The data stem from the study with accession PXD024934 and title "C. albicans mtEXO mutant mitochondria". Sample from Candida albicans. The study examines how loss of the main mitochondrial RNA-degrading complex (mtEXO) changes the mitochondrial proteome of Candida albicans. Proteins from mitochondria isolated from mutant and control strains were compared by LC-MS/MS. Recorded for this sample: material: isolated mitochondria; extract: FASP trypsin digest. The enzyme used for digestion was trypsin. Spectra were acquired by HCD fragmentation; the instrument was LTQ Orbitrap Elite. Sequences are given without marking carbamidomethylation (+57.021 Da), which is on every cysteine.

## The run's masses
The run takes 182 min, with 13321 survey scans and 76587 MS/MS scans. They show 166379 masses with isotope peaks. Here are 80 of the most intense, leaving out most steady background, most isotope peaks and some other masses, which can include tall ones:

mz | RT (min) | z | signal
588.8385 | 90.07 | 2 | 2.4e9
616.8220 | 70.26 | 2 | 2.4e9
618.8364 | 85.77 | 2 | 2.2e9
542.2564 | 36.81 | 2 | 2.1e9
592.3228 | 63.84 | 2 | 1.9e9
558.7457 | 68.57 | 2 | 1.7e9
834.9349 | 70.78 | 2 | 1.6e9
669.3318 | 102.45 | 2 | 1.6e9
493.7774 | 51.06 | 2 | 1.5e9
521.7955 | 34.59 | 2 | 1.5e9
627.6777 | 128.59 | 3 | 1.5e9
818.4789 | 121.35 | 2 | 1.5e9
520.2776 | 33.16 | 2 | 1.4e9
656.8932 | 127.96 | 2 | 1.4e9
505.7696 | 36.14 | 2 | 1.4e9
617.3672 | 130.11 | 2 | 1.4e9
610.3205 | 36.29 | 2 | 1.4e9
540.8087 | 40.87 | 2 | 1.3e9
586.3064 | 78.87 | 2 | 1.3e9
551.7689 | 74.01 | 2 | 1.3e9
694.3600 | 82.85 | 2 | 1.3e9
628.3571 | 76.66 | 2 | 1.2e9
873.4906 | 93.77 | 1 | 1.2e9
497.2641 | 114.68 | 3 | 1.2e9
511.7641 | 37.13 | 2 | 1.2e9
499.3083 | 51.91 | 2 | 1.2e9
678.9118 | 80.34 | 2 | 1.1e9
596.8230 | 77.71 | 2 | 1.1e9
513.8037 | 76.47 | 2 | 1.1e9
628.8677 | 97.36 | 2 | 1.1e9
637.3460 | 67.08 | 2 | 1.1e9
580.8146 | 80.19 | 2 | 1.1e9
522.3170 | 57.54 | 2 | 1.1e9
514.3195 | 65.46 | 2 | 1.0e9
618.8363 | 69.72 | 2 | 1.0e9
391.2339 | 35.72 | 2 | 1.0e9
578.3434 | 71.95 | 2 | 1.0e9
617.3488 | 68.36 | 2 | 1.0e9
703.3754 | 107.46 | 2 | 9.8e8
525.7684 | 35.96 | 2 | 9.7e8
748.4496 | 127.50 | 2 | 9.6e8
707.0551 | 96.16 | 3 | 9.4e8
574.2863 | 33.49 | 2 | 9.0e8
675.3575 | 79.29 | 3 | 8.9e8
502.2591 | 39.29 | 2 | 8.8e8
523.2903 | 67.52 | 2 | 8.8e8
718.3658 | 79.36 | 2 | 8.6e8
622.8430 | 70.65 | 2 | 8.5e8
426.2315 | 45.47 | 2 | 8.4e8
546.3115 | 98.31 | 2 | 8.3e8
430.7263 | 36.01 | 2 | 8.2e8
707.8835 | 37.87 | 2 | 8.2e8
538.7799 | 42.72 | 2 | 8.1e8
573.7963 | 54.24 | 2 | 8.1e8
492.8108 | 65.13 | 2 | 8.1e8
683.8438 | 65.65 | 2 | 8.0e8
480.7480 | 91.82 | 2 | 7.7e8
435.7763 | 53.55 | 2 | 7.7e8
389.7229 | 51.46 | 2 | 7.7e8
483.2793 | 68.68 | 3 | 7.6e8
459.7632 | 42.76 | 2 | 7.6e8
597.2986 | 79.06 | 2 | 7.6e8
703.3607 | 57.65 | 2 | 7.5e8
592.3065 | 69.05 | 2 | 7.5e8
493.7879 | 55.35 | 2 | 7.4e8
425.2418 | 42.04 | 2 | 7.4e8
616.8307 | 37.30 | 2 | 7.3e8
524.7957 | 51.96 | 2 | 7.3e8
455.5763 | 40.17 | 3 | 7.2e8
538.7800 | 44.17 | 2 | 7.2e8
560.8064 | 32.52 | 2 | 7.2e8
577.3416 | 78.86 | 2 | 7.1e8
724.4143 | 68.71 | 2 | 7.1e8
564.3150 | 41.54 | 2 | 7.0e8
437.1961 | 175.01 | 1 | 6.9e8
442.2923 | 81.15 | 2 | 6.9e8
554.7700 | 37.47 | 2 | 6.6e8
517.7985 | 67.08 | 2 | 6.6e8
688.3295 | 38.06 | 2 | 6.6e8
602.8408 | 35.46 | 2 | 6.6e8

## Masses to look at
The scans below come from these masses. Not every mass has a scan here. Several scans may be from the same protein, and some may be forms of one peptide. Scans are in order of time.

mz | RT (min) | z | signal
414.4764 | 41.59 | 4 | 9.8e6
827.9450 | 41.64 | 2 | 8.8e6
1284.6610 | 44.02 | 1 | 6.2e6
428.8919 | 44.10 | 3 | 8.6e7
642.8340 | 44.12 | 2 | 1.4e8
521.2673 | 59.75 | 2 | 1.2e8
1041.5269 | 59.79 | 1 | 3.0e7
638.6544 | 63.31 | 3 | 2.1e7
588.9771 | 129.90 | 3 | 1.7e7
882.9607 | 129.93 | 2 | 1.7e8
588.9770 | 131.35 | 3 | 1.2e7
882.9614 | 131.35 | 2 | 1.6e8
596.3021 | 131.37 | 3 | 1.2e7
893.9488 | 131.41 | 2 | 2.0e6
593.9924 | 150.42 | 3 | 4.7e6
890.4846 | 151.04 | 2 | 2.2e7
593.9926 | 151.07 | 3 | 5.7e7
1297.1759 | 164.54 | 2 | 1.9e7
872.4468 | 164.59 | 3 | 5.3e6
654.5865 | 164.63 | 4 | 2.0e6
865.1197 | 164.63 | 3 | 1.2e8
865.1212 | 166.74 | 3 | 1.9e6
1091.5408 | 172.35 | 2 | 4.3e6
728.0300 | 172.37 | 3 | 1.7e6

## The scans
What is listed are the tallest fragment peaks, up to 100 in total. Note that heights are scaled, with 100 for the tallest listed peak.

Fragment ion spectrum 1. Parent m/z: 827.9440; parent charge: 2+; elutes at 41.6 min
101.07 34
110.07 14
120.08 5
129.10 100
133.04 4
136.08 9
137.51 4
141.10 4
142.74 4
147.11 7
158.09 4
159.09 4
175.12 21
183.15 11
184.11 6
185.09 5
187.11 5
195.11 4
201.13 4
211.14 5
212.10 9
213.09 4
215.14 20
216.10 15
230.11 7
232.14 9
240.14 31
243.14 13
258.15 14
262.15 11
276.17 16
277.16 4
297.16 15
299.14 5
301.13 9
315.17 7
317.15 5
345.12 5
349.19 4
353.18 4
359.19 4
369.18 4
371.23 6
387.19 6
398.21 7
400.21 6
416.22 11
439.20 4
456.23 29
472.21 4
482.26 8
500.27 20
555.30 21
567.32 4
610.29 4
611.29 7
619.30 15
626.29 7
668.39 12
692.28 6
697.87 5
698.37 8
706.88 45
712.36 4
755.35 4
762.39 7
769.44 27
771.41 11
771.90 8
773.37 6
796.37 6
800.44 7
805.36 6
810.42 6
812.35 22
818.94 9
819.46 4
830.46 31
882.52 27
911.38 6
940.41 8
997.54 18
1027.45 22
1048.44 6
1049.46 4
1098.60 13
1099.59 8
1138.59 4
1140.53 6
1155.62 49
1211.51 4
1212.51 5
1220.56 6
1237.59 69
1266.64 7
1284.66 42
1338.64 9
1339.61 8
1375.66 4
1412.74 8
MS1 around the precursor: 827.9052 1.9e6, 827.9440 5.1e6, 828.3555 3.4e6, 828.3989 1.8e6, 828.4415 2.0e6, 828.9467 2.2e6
Fragment ions: 110.07: Imm-H; 158.09: y1-NH3; 175.12: y1; 215.14: a2; 240.14: EK-H2O internal; 243.14: b2; 258.15: EK internal; 262.15: y2; 371.23: b3; 387.19: b7++; 439.20: y4-NH3; 456.23: y4; 482.26: b4-H2O; 500.27: b4; 555.30: y5; 668.39: y6; 698.37: y13-NH3++; 706.88: y13++; 769.44: y7; 771.41: y14++; 773.37: b7; 818.94: prec-H2O++; 882.52: y8; 997.54: y9; 1098.60: y10; 1138.59: y11-NH3; 1155.62: y11; 1266.64: y12-H2O; 1284.66: y12
Top candidate: IEKEGTDLTIVGHSR 99%
Protein: Pyruvate dehydrogenase E1 component subunit beta (PDB1, Q5A5V6)
Apparently also in the isolation window: VSQTPLSQGEYNSSR (2+), giving 187.11: b2; 315.17: b3; 349.19: y3; 416.22: b4; 626.29: y5; 812.35: y7; 940.41: y8; 1027.45: y9; 1140.53: y10; 1237.59: y11; 1338.64: y12

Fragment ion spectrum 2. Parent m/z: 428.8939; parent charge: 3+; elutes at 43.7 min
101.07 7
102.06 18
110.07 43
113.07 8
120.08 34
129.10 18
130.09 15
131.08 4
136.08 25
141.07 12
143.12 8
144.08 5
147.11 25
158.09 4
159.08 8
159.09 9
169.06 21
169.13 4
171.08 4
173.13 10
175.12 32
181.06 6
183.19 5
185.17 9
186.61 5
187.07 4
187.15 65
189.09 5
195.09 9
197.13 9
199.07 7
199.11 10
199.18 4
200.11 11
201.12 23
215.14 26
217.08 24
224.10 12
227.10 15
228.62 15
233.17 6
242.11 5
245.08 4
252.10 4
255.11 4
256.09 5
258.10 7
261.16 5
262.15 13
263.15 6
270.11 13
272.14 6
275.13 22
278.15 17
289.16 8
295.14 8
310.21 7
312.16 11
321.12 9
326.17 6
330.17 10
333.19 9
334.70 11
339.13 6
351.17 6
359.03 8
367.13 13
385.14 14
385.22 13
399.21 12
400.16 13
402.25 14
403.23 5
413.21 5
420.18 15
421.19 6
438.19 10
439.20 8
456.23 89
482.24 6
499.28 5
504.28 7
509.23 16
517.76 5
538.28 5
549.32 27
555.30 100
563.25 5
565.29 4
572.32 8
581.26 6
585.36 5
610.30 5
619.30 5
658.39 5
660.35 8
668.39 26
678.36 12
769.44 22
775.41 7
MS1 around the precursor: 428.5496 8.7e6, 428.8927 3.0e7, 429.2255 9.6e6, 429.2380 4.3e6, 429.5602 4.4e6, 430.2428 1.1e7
Against scan 1, this peptide measures about 370.21 Da lighter. Recurring here: that scan's y1, y2, y4, y5, y6 and y7.
Fragment ions: 102.06: a1; 110.07: Imm-H; 158.09: y1-NH3; 159.08: a2; 169.06: b2-H2O; 175.12: y1; 187.07: b2; 200.11: y3++; 228.62: y4++; 262.15: y2; 270.11: b3-H2O; 278.15: y5++; 312.16: TDL-H2O internal; 330.17: TDL internal; 334.70: y6++; 385.14: b4-H2O; 385.22: y7++; 399.21: y3; 439.20: y4-NH3; 456.23: y4; 499.28: y9++; 538.28: y5-NH3; 555.30: y5; 668.39: y6; 769.44: y7
Top candidate: EGTDLTIVGHSR 99%
Protein: Pyruvate dehydrogenase E1 component subunit beta (PDB1, Q5A5V6)
Apparently also in the isolation window: HHYAPEFLNR (3+), giving 275.13: b2; 289.16: y2; 402.25: y3; 509.23: b4; 549.32: y4; 678.36: y5; 775.41: y6

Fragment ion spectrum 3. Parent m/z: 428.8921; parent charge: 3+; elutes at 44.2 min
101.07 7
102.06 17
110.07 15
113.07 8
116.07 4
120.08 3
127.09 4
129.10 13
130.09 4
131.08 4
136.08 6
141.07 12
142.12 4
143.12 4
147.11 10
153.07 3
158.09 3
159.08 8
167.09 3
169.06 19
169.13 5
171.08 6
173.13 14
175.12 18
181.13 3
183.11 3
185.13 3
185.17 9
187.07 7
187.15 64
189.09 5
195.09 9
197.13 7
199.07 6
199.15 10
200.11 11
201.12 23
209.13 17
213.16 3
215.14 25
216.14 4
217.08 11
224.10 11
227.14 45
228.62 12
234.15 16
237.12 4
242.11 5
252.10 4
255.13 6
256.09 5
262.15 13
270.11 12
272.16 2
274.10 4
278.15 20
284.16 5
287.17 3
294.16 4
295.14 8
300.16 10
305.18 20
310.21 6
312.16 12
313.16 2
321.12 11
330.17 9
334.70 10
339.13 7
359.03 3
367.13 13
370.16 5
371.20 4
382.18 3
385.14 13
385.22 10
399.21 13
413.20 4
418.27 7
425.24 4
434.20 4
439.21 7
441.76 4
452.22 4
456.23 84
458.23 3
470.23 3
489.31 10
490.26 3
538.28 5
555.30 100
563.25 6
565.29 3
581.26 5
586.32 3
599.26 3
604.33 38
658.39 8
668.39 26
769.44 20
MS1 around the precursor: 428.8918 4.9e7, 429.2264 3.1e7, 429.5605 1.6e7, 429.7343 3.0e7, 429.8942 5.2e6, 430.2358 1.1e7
The same precursor as scan 2. Recurring here: scan 2's y4, y4++, y5, y5++, y6, y6++, y7 and y7++.
Fragment ions: 102.06: a1; 110.07: Imm-H; 158.09: y1-NH3; 159.08: a2; 167.09: GH-CO internal; 169.06: b2-H2O; 175.12: y1; 185.17: IV-CO internal; 187.07: b2; 187.15: LT-CO internal; 189.09: TD-CO internal; 195.09: GH internal; 197.13: LT-H2O internal; 199.07: TD-H2O internal; 200.11: y3++; 213.16: IV internal; 215.14: LT internal; 217.08: TD internal; 228.62: y4++; 256.09: GTD-H2O internal; 262.15: y2; 270.11: b3-H2O; 274.10: GTD internal; 278.15: y5++; 294.16: VGH internal; 312.16: TDL-H2O internal; 330.17: TDL internal; 334.70: y6++; 382.18: y3-NH3; 385.14: b4-H2O; 385.22: y7++; 399.21: y3; 439.21: y4-NH3; 441.76: y8++; 456.23: y4; 538.28: y5-NH3; 555.30: y5; 599.26: b6-H2O; 668.39: y6; 769.44: y7
Top candidate: EGTDLTIVGHSR 99%
Protein: Pyruvate dehydrogenase E1 component subunit beta (PDB1, Q5A5V6)

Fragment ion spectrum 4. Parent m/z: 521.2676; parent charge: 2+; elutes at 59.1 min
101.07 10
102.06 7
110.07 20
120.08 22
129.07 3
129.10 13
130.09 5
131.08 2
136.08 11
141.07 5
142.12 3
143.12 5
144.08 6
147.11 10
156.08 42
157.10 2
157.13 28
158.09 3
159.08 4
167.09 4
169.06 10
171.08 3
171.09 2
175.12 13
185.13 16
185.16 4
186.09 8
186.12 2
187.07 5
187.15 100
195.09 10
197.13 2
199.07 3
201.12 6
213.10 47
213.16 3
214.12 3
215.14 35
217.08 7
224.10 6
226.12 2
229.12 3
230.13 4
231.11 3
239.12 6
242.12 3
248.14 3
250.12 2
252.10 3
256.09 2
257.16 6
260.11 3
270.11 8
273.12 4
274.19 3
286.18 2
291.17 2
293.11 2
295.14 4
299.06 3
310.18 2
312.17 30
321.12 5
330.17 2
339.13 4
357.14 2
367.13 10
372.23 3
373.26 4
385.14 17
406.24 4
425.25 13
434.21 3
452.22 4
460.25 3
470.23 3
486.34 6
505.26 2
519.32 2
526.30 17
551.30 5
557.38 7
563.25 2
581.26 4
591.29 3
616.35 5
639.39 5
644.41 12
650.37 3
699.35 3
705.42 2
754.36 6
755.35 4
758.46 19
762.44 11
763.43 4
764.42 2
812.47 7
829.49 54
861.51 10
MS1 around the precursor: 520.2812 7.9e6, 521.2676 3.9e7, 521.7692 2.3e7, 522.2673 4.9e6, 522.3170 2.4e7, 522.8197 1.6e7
Relative to scan 3, the neutral mass is about 243.13 Da lighter. Shared peaks include that scan's b2. Moved by the same mass: that scan's y3 to 156.08 (y1 here), y4 to 213.10 (y2 here), y5 to 312.17 (y3 here), y6 to 425.25 (y4 here), y7 to 526.30 (y5 here).
Fragment ions: 102.06: a1; 110.07: Imm-H; 156.08: y1; 159.08: a2; 169.06: b2-H2O; 187.07: b2; 195.09: y2-H2O; 213.10: y2; 270.11: b3-H2O; 312.17: y3; 330.17: TDL internal; 385.14: b4-H2O; 425.25: y4; 526.30: y5; 639.39: y6
Top candidate: EGTDLTIVGH 99%
Protein: Pyruvate dehydrogenase E1 component subunit beta (PDB1, Q5A5V6)

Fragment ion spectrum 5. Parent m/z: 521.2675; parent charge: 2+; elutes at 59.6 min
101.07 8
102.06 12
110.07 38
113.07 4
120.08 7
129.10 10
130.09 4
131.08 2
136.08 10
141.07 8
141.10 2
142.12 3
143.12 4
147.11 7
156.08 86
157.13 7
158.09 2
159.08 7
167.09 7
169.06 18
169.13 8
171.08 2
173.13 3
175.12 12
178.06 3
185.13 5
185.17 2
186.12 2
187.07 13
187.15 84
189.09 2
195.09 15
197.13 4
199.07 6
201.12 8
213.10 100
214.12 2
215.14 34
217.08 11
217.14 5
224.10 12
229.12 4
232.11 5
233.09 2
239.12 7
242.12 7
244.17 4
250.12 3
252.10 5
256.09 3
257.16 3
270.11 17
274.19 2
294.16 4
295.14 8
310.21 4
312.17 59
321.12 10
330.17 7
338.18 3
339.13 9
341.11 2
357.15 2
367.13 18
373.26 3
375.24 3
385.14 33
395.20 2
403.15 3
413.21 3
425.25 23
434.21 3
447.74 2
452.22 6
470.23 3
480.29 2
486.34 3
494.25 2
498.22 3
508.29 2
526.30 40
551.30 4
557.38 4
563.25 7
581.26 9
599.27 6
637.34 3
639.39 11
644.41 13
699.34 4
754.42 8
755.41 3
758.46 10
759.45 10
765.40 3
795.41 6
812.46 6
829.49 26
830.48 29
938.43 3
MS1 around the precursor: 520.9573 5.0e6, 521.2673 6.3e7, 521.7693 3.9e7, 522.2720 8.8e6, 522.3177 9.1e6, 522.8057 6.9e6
The same precursor as scan 4. Shared peaks include scan 4's b2, y1, y2, y3, y4, y5 and y6.
Fragment ions: 102.06: a1; 110.07: Imm-H; 156.08: y1; 159.08: a2; 169.06: b2-H2O; 187.07: b2; 187.15: LT-CO internal; 189.09: TD-CO internal; 195.09: y2-H2O; 197.13: LT-H2O internal; 199.07: TD-H2O internal; 201.12: DL-CO internal; 213.10: y2; 215.14: LT internal; 217.08: TD internal; 229.12: DL internal; 270.11: b3-H2O; 294.16: y3-H2O; 312.17: y3; 330.17: TDL internal; 385.14: b4-H2O; 403.15: b4; 425.25: y4; 447.74: y9-H2O++; 498.22: b5-H2O; 508.29: y5-H2O; 526.30: y5; 599.27: b6-H2O; 639.39: y6; 754.42: y7
Top candidate: EGTDLTIVGH 99%
Protein: Pyruvate dehydrogenase E1 component subunit beta (PDB1, Q5A5V6)

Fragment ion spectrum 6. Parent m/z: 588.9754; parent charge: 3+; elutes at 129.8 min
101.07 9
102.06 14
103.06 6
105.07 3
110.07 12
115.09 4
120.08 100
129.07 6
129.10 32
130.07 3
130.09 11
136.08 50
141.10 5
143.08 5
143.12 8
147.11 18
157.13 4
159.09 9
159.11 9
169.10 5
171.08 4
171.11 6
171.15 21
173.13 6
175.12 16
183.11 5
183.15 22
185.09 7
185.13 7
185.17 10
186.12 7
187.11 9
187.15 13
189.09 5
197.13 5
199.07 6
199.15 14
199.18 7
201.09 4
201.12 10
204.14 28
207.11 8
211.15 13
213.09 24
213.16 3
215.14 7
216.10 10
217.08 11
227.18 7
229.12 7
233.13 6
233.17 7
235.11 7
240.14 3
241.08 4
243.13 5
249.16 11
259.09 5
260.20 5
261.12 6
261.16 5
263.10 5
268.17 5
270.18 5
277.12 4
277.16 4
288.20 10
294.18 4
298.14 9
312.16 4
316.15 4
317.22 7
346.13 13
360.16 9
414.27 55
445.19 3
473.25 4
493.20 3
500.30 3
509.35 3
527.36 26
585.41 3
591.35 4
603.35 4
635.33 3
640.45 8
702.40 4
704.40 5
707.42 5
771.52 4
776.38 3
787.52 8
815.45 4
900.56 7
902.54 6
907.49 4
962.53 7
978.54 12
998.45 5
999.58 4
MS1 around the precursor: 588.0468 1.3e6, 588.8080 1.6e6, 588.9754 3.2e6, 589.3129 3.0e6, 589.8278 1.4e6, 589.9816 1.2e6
Fragment ions: 102.06: Imm-E; 120.08: Imm-F; 129.10: y1-H2O; 130.09: y1-NH3; 147.11: y1; 159.11: y3++; 169.10: b2-H2O; 186.12: y2-H2O; 187.11: b2; 204.14: y2; 268.17: PIG internal; 298.14: b3-H2O; 316.15: b3; 317.22: y3; 346.13: SEE internal; 360.16: PDF internal; 414.27: y4; 445.19: b4; 493.20: SEEF internal; 500.30: y9++; 527.36: y5; 640.45: y6; 787.52: y7; 902.54: y8
Top candidate: VSEEFSSPDFILPIGK 99%
Protein: Pyruvate dehydrogenase E1 component subunit beta (PDB1, Q5A5V6)

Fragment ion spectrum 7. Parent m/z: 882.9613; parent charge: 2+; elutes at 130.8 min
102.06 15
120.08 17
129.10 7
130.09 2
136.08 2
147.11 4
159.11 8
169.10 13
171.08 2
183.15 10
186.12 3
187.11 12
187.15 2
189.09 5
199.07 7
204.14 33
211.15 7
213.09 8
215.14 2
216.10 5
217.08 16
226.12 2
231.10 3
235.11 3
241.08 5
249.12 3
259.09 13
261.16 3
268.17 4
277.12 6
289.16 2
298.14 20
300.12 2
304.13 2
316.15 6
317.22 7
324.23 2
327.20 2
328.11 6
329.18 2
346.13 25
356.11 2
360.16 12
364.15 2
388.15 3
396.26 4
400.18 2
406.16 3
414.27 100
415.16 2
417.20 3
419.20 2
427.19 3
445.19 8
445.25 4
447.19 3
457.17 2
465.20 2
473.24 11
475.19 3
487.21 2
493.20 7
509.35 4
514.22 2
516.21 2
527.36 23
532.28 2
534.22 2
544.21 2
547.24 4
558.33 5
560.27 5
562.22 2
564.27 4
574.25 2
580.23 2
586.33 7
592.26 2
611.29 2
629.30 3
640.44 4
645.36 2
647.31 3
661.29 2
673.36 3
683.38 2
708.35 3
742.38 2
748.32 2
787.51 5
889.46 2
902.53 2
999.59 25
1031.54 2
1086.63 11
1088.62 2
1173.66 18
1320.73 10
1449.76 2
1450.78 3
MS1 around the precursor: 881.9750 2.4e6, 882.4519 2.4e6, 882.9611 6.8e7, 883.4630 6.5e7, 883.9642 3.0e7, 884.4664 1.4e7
The same neutral mass as scan 6, at another charge. Recurring here: that scan's b4, y1, y2, y3, y4, y5, y6 and y7.
Fragment ions: 102.06: Imm-E; 120.08: Imm-F; 129.10: y1-H2O; 130.09: y1-NH3; 147.11: y1; 159.11: a2; 169.10: b2-H2O; 183.15: LP-CO internal; 186.12: y2-H2O; 187.11: b2; 189.09: SE-CO internal; 199.07: SE-H2O internal; 204.14: y2; 211.15: LP internal; 213.09: PD internal; 217.08: SE internal; 235.11: FS internal; 241.08: EE-H2O internal; 249.12: EF-CO internal; 259.09: EE internal; 261.16: FI internal; 268.17: PIG internal; 277.12: EF internal; 298.14: b3-H2O; 300.12: SPD internal; 316.15: b3; 317.22: y3; 324.23: ILP internal; 328.11: SEE-H2O internal; 346.13: SEE internal; 360.16: PDF internal; 364.15: EFS internal; 388.15: EEF-H2O internal; 396.26: y4-H2O; 406.16: EEF internal; 414.27: y4; 417.20: a4; 427.19: b4-H2O; 445.19: b4; 447.19: SPDF internal; 473.24: PDFI internal; 493.20: SEEF internal; 527.36: y5; 564.27: a5; 574.25: b5-H2O; 586.33: PDFIL internal; 592.26: b5; 640.44: y6; 661.29: b6-H2O; 683.38: PDFILP internal; 748.32: b7-H2O; 787.51: y7; 999.59: y9; 1086.63: y10; 1173.66: y11; 1320.73: y12; 1449.76: y13
Top candidate: VSEEFSSPDFILPIGK 99%
Protein: Pyruvate dehydrogenase E1 component subunit beta (PDB1, Q5A5V6)

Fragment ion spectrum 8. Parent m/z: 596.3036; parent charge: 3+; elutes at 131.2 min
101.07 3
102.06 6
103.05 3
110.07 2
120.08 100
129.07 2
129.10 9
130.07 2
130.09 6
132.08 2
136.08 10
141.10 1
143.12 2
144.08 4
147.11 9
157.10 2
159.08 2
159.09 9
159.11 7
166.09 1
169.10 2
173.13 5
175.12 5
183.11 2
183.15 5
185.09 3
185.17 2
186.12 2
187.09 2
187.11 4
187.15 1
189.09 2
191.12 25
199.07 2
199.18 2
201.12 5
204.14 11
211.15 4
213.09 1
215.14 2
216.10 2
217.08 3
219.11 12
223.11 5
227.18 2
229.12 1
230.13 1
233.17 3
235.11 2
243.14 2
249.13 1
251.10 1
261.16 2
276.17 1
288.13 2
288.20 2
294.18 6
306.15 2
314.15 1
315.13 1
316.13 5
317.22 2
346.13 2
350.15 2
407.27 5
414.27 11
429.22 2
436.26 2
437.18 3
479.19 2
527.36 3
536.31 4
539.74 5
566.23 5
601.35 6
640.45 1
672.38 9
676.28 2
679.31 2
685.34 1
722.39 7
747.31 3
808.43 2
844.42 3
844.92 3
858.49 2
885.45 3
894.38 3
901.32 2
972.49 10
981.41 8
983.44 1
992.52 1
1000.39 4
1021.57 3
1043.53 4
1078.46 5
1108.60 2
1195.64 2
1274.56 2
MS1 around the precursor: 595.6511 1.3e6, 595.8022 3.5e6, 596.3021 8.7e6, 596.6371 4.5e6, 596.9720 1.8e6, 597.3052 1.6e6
Against scan 7, this peptide measures about 21.98 Da heavier. Recurring here: scan 7's b2, y1, y2, y3, y4, y5 and y6. Moved by the same mass: that scan's y9 to 1021.57, y10 to 1108.60, y11 to 1195.64.
Fragment ions: 102.06: Imm-E; 120.08: Imm-F; 129.10: y1-H2O; 130.09: y1-NH3; 147.11: y1; 159.11: y3++; 169.10: b2-H2O; 186.12: y2-H2O; 187.11: b2; 204.14: y2; 317.22: y3; 346.13: SEE internal; 414.27: y4; 527.36: y5; 640.45: y6; 844.42: y15++; 844.92: y15++ 13C; 1000.39: b9; 1021.57: y9; 1108.60: y10; 1195.64: y11
Top candidate: VSEEFSSPDFILPIGK plus a sodium ion in place of a proton (+21.982 Da), site not determined 90%
Protein: Pyruvate dehydrogenase E1 component subunit beta (PDB1, Q5A5V6)

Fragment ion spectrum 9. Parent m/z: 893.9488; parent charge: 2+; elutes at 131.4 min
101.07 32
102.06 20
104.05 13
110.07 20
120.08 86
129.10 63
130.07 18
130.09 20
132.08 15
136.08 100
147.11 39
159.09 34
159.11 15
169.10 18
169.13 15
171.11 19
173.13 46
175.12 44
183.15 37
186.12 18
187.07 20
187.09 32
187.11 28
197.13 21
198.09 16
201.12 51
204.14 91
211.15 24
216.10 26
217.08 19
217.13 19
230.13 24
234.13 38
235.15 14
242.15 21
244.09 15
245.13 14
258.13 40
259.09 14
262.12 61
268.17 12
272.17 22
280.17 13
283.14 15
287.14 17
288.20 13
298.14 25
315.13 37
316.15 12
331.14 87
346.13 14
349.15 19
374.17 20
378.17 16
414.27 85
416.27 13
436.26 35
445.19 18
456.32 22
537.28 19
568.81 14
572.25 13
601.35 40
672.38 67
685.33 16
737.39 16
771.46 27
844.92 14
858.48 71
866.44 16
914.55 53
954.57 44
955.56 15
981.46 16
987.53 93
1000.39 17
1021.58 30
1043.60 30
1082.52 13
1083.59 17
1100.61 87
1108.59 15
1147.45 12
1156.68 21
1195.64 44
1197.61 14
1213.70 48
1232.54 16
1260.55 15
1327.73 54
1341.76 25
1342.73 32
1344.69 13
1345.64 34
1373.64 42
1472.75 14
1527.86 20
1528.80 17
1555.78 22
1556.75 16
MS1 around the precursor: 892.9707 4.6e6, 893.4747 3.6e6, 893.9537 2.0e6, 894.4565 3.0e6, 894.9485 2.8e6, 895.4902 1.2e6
The same neutral mass as scan 8, at another charge and at about the same time. The peaks in common include scan 8's b2, b9, y1, y2, y4, y9 and y11.
Fragment ions: 102.06: Imm-E; 120.08: Imm-F; 129.10: y1-H2O; 130.09: y1-NH3; 147.11: y1; 159.11: a2; 169.10: b2-H2O; 186.12: y2-H2O; 187.11: b2; 204.14: y2; 268.17: PIG internal; 298.14: b3-H2O; 316.15: b3; 346.13: SEE internal; 414.27: y4; 445.19: b4; 1000.39: b9; 1021.58: y9; 1147.45: b10; 1195.64: y11; 1232.54: a11; 1260.55: b11; 1345.64: a12; 1373.64: b12
Top candidate: VSEEFSSPDFILPIGK + a sodium ion in place of a proton (+21.982 Da) (site open) 90%
Protein: Pyruvate dehydrogenase E1 component subunit beta (PDB1, Q5A5V6)

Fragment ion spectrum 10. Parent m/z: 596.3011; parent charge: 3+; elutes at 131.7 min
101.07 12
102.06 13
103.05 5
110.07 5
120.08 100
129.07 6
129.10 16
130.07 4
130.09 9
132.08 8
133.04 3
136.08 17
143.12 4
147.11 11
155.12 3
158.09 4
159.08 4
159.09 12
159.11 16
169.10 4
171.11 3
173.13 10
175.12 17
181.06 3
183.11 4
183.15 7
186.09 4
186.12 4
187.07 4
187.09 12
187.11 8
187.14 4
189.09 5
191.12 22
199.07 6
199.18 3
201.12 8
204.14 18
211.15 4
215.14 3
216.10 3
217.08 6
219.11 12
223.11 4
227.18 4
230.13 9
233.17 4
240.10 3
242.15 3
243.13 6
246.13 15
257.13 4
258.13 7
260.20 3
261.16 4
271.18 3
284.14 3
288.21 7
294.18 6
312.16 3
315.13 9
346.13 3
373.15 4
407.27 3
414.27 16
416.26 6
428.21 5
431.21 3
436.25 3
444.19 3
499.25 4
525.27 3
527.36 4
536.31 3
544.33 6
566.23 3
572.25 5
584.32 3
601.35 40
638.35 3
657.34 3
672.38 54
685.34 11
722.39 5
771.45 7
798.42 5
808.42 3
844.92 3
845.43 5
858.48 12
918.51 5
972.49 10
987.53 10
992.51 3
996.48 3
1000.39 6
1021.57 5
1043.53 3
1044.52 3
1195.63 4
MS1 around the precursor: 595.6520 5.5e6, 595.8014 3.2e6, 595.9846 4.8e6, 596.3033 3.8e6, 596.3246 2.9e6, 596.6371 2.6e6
Same neutral mass as scan 9, in a different charge state and at about the same time. Recurring here: scan 9's b2, b9, y1, y2, y4, y9 and y11.
Fragment ions: 102.06: Imm-E; 120.08: Imm-F; 129.10: y1-H2O; 130.09: y1-NH3; 147.11: y1; 159.11: y3++; 169.10: b2-H2O; 186.12: y2-H2O; 187.11: b2; 204.14: y2; 346.13: SEE internal; 414.27: y4; 527.36: y5; 1000.39: b9; 1021.57: y9; 1195.63: y11
Top candidate: VSEEFSSPDFILPIGK + a sodium ion in place of a proton (+21.982 Da) (site open) 90%
Protein: Pyruvate dehydrogenase E1 component subunit beta (PDB1, Q5A5V6)

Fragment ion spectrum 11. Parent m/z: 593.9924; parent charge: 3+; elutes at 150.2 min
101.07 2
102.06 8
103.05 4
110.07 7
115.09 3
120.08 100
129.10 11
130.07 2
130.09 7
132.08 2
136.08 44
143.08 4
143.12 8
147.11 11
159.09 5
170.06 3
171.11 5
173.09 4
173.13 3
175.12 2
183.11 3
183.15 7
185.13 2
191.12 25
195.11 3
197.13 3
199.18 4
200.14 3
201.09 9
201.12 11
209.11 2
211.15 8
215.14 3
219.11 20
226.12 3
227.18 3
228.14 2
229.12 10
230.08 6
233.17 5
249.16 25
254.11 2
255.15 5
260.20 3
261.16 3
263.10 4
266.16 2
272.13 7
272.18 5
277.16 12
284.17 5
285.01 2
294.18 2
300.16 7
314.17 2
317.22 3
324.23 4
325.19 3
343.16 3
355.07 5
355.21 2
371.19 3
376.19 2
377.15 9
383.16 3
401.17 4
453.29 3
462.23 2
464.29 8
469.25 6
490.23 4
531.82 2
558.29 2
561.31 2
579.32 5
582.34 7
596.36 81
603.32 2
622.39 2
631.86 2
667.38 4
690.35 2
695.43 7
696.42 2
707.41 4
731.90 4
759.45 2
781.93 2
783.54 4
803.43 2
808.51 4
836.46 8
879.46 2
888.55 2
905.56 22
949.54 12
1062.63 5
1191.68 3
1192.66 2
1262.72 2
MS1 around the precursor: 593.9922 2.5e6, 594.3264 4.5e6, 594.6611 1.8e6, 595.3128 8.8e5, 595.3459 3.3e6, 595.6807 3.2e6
Fragment ions: 102.06: Imm-E; 120.08: Imm-F; 129.10: y1-H2O; 130.09: y1-NH3; 147.11: y1; 191.12: a2; 219.11: b2; 254.11: EAA-H2O internal; 260.20: y2; 272.13: EAA internal; 300.16: AVE internal; 314.17: AEI internal; 317.22: y3; 371.19: AVEA internal; 401.17: EAAE internal; 464.29: y4; 531.82: y9++; 561.31: y5-H2O; 579.32: y5; 631.86: y11++; 667.38: y12++; 707.41: y6; 731.90: y13++; 836.46: y7; 949.54: y8; 1062.63: y9; 1191.68: y10
Top candidate: FAVEAAEILEKDFGIK 99%
Protein: Pyruvate dehydrogenase E1 component subunit beta (PDB1, Q5A5V6)

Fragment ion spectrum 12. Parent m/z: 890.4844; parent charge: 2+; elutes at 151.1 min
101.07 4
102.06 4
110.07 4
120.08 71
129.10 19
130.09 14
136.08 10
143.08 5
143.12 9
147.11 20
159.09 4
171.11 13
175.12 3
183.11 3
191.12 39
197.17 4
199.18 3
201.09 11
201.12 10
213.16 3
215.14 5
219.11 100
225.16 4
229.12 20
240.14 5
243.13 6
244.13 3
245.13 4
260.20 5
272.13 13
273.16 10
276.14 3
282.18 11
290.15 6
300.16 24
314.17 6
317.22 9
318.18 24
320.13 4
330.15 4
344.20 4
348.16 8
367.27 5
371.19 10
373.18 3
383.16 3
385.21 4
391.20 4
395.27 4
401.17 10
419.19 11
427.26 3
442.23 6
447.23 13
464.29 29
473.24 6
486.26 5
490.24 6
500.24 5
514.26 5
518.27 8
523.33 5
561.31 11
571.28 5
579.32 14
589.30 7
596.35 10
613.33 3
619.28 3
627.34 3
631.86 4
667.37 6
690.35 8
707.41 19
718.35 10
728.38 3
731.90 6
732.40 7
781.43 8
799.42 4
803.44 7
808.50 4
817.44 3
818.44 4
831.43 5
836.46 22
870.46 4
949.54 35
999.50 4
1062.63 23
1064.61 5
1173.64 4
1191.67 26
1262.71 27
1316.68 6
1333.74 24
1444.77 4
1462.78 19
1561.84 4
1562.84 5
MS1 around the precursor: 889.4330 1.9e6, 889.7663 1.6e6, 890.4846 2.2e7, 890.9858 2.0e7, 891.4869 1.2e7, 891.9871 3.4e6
Same neutral mass as scan 11, at another charge. Shared peaks include that scan's y6, y7, y8, y9, y10, y11++, y12++ and y13++.
Fragment ions: 102.06: Imm-E; 120.08: Imm-F; 129.10: y1-H2O; 130.09: y1-NH3; 143.08: AA internal; 143.12: AV-CO internal; 147.11: y1; 171.11: AV internal; 191.12: a2; 201.09: EA internal; 201.12: VE-CO internal; 215.14: EI-CO internal; 219.11: b2; 229.12: VE internal; 243.13: EI internal; 244.13: KD internal; 260.20: y2; 272.13: EAA internal; 300.16: AVE internal; 314.17: AEI internal; 317.22: y3; 318.18: b3; 320.13: DFG internal; 371.19: AVEA internal; 385.21: AAEI internal; 391.20: KDF internal; 401.17: EAAE internal; 427.26: AEIL internal; 447.23: b4; 464.29: y4; 486.26: LEKD internal; 518.27: b5; 561.31: y5-H2O; 579.32: y5; 589.30: b6; 631.86: y11++; 667.37: y12++; 690.35: a7; 707.41: y6; 718.35: b7; 731.90: y13++; 732.40: y13++ 13C; 781.43: y14++; 803.44: a8; 818.44: y7-H2O; 831.43: b8; 836.46: y7; 949.54: y8; 1062.63: y9; 1191.67: y10; 1262.71: y11; 1316.68: b12; 1333.74: y12; 1444.77: y13-H2O; 1462.78: y13
Top candidate: FAVEAAEILEKDFGIK 99%
Protein: Pyruvate dehydrogenase E1 component subunit beta (PDB1, Q5A5V6)

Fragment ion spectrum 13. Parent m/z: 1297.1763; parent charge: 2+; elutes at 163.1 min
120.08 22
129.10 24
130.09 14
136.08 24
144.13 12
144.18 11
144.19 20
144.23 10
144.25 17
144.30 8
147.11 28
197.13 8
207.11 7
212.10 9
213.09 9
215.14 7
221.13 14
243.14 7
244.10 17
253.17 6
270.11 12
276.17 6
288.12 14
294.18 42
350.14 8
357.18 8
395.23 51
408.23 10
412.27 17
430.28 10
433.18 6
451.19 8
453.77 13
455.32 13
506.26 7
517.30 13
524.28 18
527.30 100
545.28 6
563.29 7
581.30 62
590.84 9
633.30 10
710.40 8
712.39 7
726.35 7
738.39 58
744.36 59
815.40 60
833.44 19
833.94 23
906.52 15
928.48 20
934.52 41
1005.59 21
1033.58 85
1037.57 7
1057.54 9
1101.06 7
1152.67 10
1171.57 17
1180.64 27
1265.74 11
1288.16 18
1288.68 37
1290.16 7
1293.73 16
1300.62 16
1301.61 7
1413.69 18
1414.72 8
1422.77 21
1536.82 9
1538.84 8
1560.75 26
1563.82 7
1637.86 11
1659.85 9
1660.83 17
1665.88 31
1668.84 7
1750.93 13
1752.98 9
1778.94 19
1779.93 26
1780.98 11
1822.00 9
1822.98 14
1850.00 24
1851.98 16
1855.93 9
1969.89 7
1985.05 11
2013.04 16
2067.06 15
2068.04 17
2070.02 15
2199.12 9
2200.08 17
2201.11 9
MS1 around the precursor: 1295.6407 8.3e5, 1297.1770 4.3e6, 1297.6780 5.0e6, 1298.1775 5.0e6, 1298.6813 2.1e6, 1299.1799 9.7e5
Fragment ions: 120.08: Imm-F; 129.10: y1-H2O; 130.09: y1-NH3; 136.08: Imm-Y; 147.11: y1; 197.13: PV internal; 212.10: PN internal; 213.09: DP internal; 215.14: LE-CO internal; 243.14: LE internal; 244.10: EN internal; 270.11: GET-H2O internal; 276.17: y2-H2O; 288.12: GET internal; 294.18: y2; 350.14: YGE internal; 357.18: LEN internal; 395.23: y3; 408.23: PNPV internal; 412.27: b4; 451.19: YGET internal; 506.26: y4-H2O; 524.28: y4; 527.30: b5; 563.29: y5-H2O; 581.30: y5; 590.84: b11++; 710.40: a7; 726.35: y6-H2O; 738.39: b7; 744.36: y6; 815.40: y7; 833.44: b15++; 833.94: b15++ 13C; 906.52: a9; 928.48: y8; 934.52: b9; 1005.59: a10; 1033.58: b10; 1057.54: y9; 1171.57: y10; 1180.64: b11; 1288.16: prec-H2O++; 1288.68: prec-NH3++; 1293.73: b12; 1300.62: y11; 1413.69: y12; 1422.77: b13; 1536.82: b14; 1560.75: y13; 1659.85: y14; 1665.88: b15; 1778.94: b16; 1822.00: a17; 1850.00: b17; 1855.93: y16; 2013.04: b18; 2067.06: y18; 2199.12: b20
Top candidate: AAIRDPNPVVFLENEIAYGETFK 99%
Protein: Pyruvate dehydrogenase E1 component subunit beta (PDB1, Q5A5V6)

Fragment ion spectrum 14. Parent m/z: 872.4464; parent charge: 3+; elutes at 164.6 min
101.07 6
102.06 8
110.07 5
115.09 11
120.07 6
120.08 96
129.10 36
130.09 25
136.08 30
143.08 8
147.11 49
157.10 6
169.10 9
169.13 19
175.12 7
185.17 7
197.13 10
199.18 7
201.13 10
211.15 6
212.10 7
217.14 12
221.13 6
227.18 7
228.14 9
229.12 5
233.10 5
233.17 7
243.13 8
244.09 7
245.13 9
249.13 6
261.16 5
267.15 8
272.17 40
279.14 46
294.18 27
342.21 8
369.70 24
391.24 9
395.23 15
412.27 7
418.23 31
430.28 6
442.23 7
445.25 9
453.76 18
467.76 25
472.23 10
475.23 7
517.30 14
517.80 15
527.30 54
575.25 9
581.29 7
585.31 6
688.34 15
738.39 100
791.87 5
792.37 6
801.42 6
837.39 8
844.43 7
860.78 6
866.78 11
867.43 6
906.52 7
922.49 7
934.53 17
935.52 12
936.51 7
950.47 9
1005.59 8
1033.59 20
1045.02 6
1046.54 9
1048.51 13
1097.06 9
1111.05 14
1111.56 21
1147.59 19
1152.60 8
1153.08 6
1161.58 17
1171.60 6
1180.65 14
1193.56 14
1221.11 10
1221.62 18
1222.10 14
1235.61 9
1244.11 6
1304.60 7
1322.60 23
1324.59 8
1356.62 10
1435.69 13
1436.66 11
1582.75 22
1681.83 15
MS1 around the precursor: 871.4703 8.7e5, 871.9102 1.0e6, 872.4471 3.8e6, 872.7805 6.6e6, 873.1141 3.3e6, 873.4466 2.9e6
Compared with scan 13, this peptide measures about 21.98 Da heavier. Shared peaks include scan 13's b7, b9, b10, b11, y1, y2, y3 and y5. Shifted by that mass, divided by the ion's charge: scan 13's b15++ to 844.43, y10 to 1193.56, y11 to 1322.60, y12 to 1435.69, y13 to 1582.75.
Fragment ions: 102.06: Imm-E; 115.09: a2; 120.08: Imm-F; 129.10: y1-H2O; 130.09: y1-NH3; 136.08: Imm-Y; 143.08: b2; 147.11: y1; 169.13: PV-CO internal; 197.13: PV internal; 212.10: PN internal; 221.13: TF-CO internal; 233.17: FL-CO internal; 243.13: LE internal; 244.09: EN internal; 249.13: TF internal; 261.16: FL internal; 294.18: y2; 369.70: b7++; 395.23: y3; 412.27: b4; 418.23: b8++; 467.76: b9++; 517.30: b10++; 517.80: b10++ 13C; 527.30: b5; 581.29: y5; 738.39: b7; 791.87: y13++; 792.37: y13++ 13C; 844.43: b15++; 866.78: prec-NH3+++; 906.52: a9; 934.53: b9; 1005.59: a10; 1033.59: b10; 1045.02: y18++; 1046.54: b19++; 1111.05: b20++; 1111.56: b20++ 13C; 1153.08: b21-NH3++; 1161.58: b21++; 1180.65: b11; 1193.56: y10; 1304.60: y11-H2O; 1322.60: y11; 1435.69: y12; 1582.75: y13; 1681.83: y14
Top candidate: AAIRDPNPVVFLENEIAYGETFK, carrying a sodium ion in place of a proton (+21.982 Da) at an undetermined site 90%
Protein: Pyruvate dehydrogenase E1 component subunit beta (PDB1, Q5A5V6)

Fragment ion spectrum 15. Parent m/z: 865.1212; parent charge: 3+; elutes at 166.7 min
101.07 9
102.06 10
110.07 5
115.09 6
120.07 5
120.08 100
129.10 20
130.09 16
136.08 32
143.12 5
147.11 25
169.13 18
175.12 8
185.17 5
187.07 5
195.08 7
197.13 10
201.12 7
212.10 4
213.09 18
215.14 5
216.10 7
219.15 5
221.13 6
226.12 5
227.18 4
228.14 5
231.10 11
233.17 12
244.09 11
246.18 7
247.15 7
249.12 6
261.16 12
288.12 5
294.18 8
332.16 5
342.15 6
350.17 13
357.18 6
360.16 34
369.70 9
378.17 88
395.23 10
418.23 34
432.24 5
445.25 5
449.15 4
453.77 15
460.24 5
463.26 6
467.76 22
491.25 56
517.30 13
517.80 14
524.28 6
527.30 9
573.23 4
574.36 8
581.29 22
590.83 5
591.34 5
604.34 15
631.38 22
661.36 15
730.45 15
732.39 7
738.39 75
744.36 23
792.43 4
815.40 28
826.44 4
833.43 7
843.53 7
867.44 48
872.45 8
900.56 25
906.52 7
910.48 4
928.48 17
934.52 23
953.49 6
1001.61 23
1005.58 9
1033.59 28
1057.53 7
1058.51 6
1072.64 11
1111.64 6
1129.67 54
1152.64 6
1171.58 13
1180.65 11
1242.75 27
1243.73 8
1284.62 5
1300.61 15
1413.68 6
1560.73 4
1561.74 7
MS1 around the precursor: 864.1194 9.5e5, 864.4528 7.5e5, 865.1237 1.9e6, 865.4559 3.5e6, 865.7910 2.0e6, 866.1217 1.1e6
Same neutral mass as scan 13, at another charge, but 4 min later. Recurring here: scan 13's y5, y6, y7, y8, y9, y10, y11 and y12.
Fragment ions: 102.06: Imm-E; 115.09: a2; 120.08: Imm-F; 129.10: y1-H2O; 130.09: y1-NH3; 136.08: Imm-Y; 147.11: y1; 169.13: PV-CO internal; 187.07: GE internal; 197.13: PV internal; 212.10: PN internal; 213.09: DP internal; 216.10: EN-CO internal; 219.15: VF-CO internal; 221.13: TF-CO internal; 231.10: ET internal; 233.17: FL-CO internal; 244.09: EN internal; 247.15: VF internal; 249.12: TF internal; 261.16: FL internal; 288.12: GET internal; 294.18: y2; 357.18: LEN internal; 360.16: ETF-H2O internal; 369.70: b7++; 378.17: ETF internal; 395.23: y3; 418.23: b8++; 467.76: b9++; 517.30: b10++; 517.80: b10++ 13C; 524.28: y4; 527.30: b5; 581.29: y5; 590.83: b11++; 591.34: b11++ 13C; 738.39: b7; 744.36: y6; 815.40: y7; 833.43: b15++; 906.52: a9; 910.48: y8-H2O; 928.48: y8; 934.52: b9; 1033.59: b10; 1057.53: y9; 1171.58: y10; 1180.65: b11; 1300.61: y11; 1413.68: y12
Top candidate: AAIRDPNPVVFLENEIAYGETFK 99%
Protein: Pyruvate dehydrogenase E1 component subunit beta (PDB1, Q5A5V6)

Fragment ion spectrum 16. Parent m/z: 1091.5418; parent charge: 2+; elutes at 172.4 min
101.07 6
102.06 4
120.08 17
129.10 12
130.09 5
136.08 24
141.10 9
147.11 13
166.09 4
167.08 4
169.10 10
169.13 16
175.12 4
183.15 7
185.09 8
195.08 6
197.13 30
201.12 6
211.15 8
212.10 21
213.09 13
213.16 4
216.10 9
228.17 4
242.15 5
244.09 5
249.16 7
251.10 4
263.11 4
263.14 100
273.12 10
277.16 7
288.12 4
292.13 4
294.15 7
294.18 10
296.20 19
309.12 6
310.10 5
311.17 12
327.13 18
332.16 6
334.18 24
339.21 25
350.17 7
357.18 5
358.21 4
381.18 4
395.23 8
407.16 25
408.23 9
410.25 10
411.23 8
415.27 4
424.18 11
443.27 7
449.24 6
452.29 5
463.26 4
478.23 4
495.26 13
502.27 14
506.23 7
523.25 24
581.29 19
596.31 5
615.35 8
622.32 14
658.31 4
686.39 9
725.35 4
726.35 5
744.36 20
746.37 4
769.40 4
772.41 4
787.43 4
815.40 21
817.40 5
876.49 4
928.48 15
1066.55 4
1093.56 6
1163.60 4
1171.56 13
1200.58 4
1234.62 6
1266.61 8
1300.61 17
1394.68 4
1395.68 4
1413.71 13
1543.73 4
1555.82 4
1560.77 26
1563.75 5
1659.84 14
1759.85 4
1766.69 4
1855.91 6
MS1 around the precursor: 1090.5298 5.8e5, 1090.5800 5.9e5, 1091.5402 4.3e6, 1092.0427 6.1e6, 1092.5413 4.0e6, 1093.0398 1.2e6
Against scan 13, the neutral mass is about 411.27 Da lighter. Recurring here: scan 13's y6, y7, y8, y10, y11, y12, y13 and y14. Moved by the same mass: that scan's b7 to 327.13 (b3 here), b9 to 523.25 (b5 here), b10 to 622.32 (b6 here).
Fragment ions: 102.06: Imm-E; 120.08: Imm-F; 129.10: y1-H2O; 130.09: y1-NH3; 136.08: Imm-Y; 147.11: y1; 185.09: a2; 195.08: b2-H2O; 213.09: b2; 277.16: y2-NH3; 288.12: GET internal; 292.13: AYG internal; 294.18: y2; 296.20: PVV internal; 309.12: b3-H2O; 310.10: b3-NH3; 311.17: NPV internal; 327.13: b3; 357.18: LEN internal; 395.23: y3; 407.16: b4-NH3; 408.23: PNPV internal; 424.18: b4; 443.27: PVVF internal; 523.25: b5; 581.29: y5; 622.32: b6; 726.35: y6-H2O; 744.36: y6; 769.40: b7; 815.40: y7; 928.48: y8; 1171.56: y10; 1300.61: y11; 1395.68: y12-H2O; 1413.71: y12; 1543.73: y13-NH3; 1560.77: y13; 1659.84: y14
Top candidate: DPNPVVFLENEIAYGETFK 99%
Protein: Pyruvate dehydrogenase E1 component subunit beta (PDB1, Q5A5V6)
Apparently also in the isolation window: IYGLNNIQAEELVEFSSGAK (2+), giving 334.18: b3; 449.24: y5; 596.31: y6; 725.35: y7; 1066.55: y10; 1394.68: y13

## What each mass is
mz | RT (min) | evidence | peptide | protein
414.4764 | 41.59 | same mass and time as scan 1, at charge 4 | IEKEGTDLTIVGHSR | PDB1
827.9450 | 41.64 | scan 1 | IEKEGTDLTIVGHSR | PDB1
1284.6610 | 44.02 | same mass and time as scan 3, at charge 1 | EGTDLTIVGHSR | PDB1
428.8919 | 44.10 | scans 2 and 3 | EGTDLTIVGHSR | PDB1
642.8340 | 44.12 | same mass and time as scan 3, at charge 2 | EGTDLTIVGHSR | PDB1
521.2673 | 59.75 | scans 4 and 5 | EGTDLTIVGH | PDB1
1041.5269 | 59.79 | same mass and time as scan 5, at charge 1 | EGTDLTIVGH | PDB1
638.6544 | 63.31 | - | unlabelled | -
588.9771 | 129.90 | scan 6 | VSEEFSSPDFILPIGK | PDB1
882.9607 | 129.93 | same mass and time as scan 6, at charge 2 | VSEEFSSPDFILPIGK | PDB1
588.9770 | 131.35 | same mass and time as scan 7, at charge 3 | VSEEFSSPDFILPIGK | PDB1
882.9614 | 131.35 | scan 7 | VSEEFSSPDFILPIGK | PDB1
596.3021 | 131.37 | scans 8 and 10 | VSEEFSSPDFILPIGK with a sodium ion in place of a proton (+21.982 Da); the site is not settled | PDB1
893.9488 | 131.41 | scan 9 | VSEEFSSPDFILPIGK, carrying a sodium ion in place of a proton (+21.982 Da) at an undetermined site | PDB1
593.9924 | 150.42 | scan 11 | FAVEAAEILEKDFGIK | PDB1
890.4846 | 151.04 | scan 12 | FAVEAAEILEKDFGIK | PDB1
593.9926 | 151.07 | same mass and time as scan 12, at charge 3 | FAVEAAEILEKDFGIK | PDB1
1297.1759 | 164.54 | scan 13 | AAIRDPNPVVFLENEIAYGETFK | PDB1
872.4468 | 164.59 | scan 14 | AAIRDPNPVVFLENEIAYGETFK + a sodium ion in place of a proton (+21.982 Da) (site open) | PDB1
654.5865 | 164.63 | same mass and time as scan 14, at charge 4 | AAIRDPNPVVFLENEIAYGETFK with a sodium ion in place of a proton (+21.982 Da); the site is not settled | PDB1
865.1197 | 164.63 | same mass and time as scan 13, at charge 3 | AAIRDPNPVVFLENEIAYGETFK | PDB1
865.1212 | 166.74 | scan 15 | AAIRDPNPVVFLENEIAYGETFK | PDB1
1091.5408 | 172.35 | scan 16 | DPNPVVFLENEIAYGETFK | PDB1
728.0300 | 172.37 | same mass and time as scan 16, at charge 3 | DPNPVVFLENEIAYGETFK | PDB1

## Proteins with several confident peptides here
- Scans 1, 2, 3, 4, 5, 6, 7, 8, 9, 10, 11, 12, 13, 14, 15 and 16: 7 peptides of Pyruvate dehydrogenase E1 component subunit beta (PDB1, Q5A5V6). These scans cover residues 208-246, 249-263 and 267-282 of its 379 residues.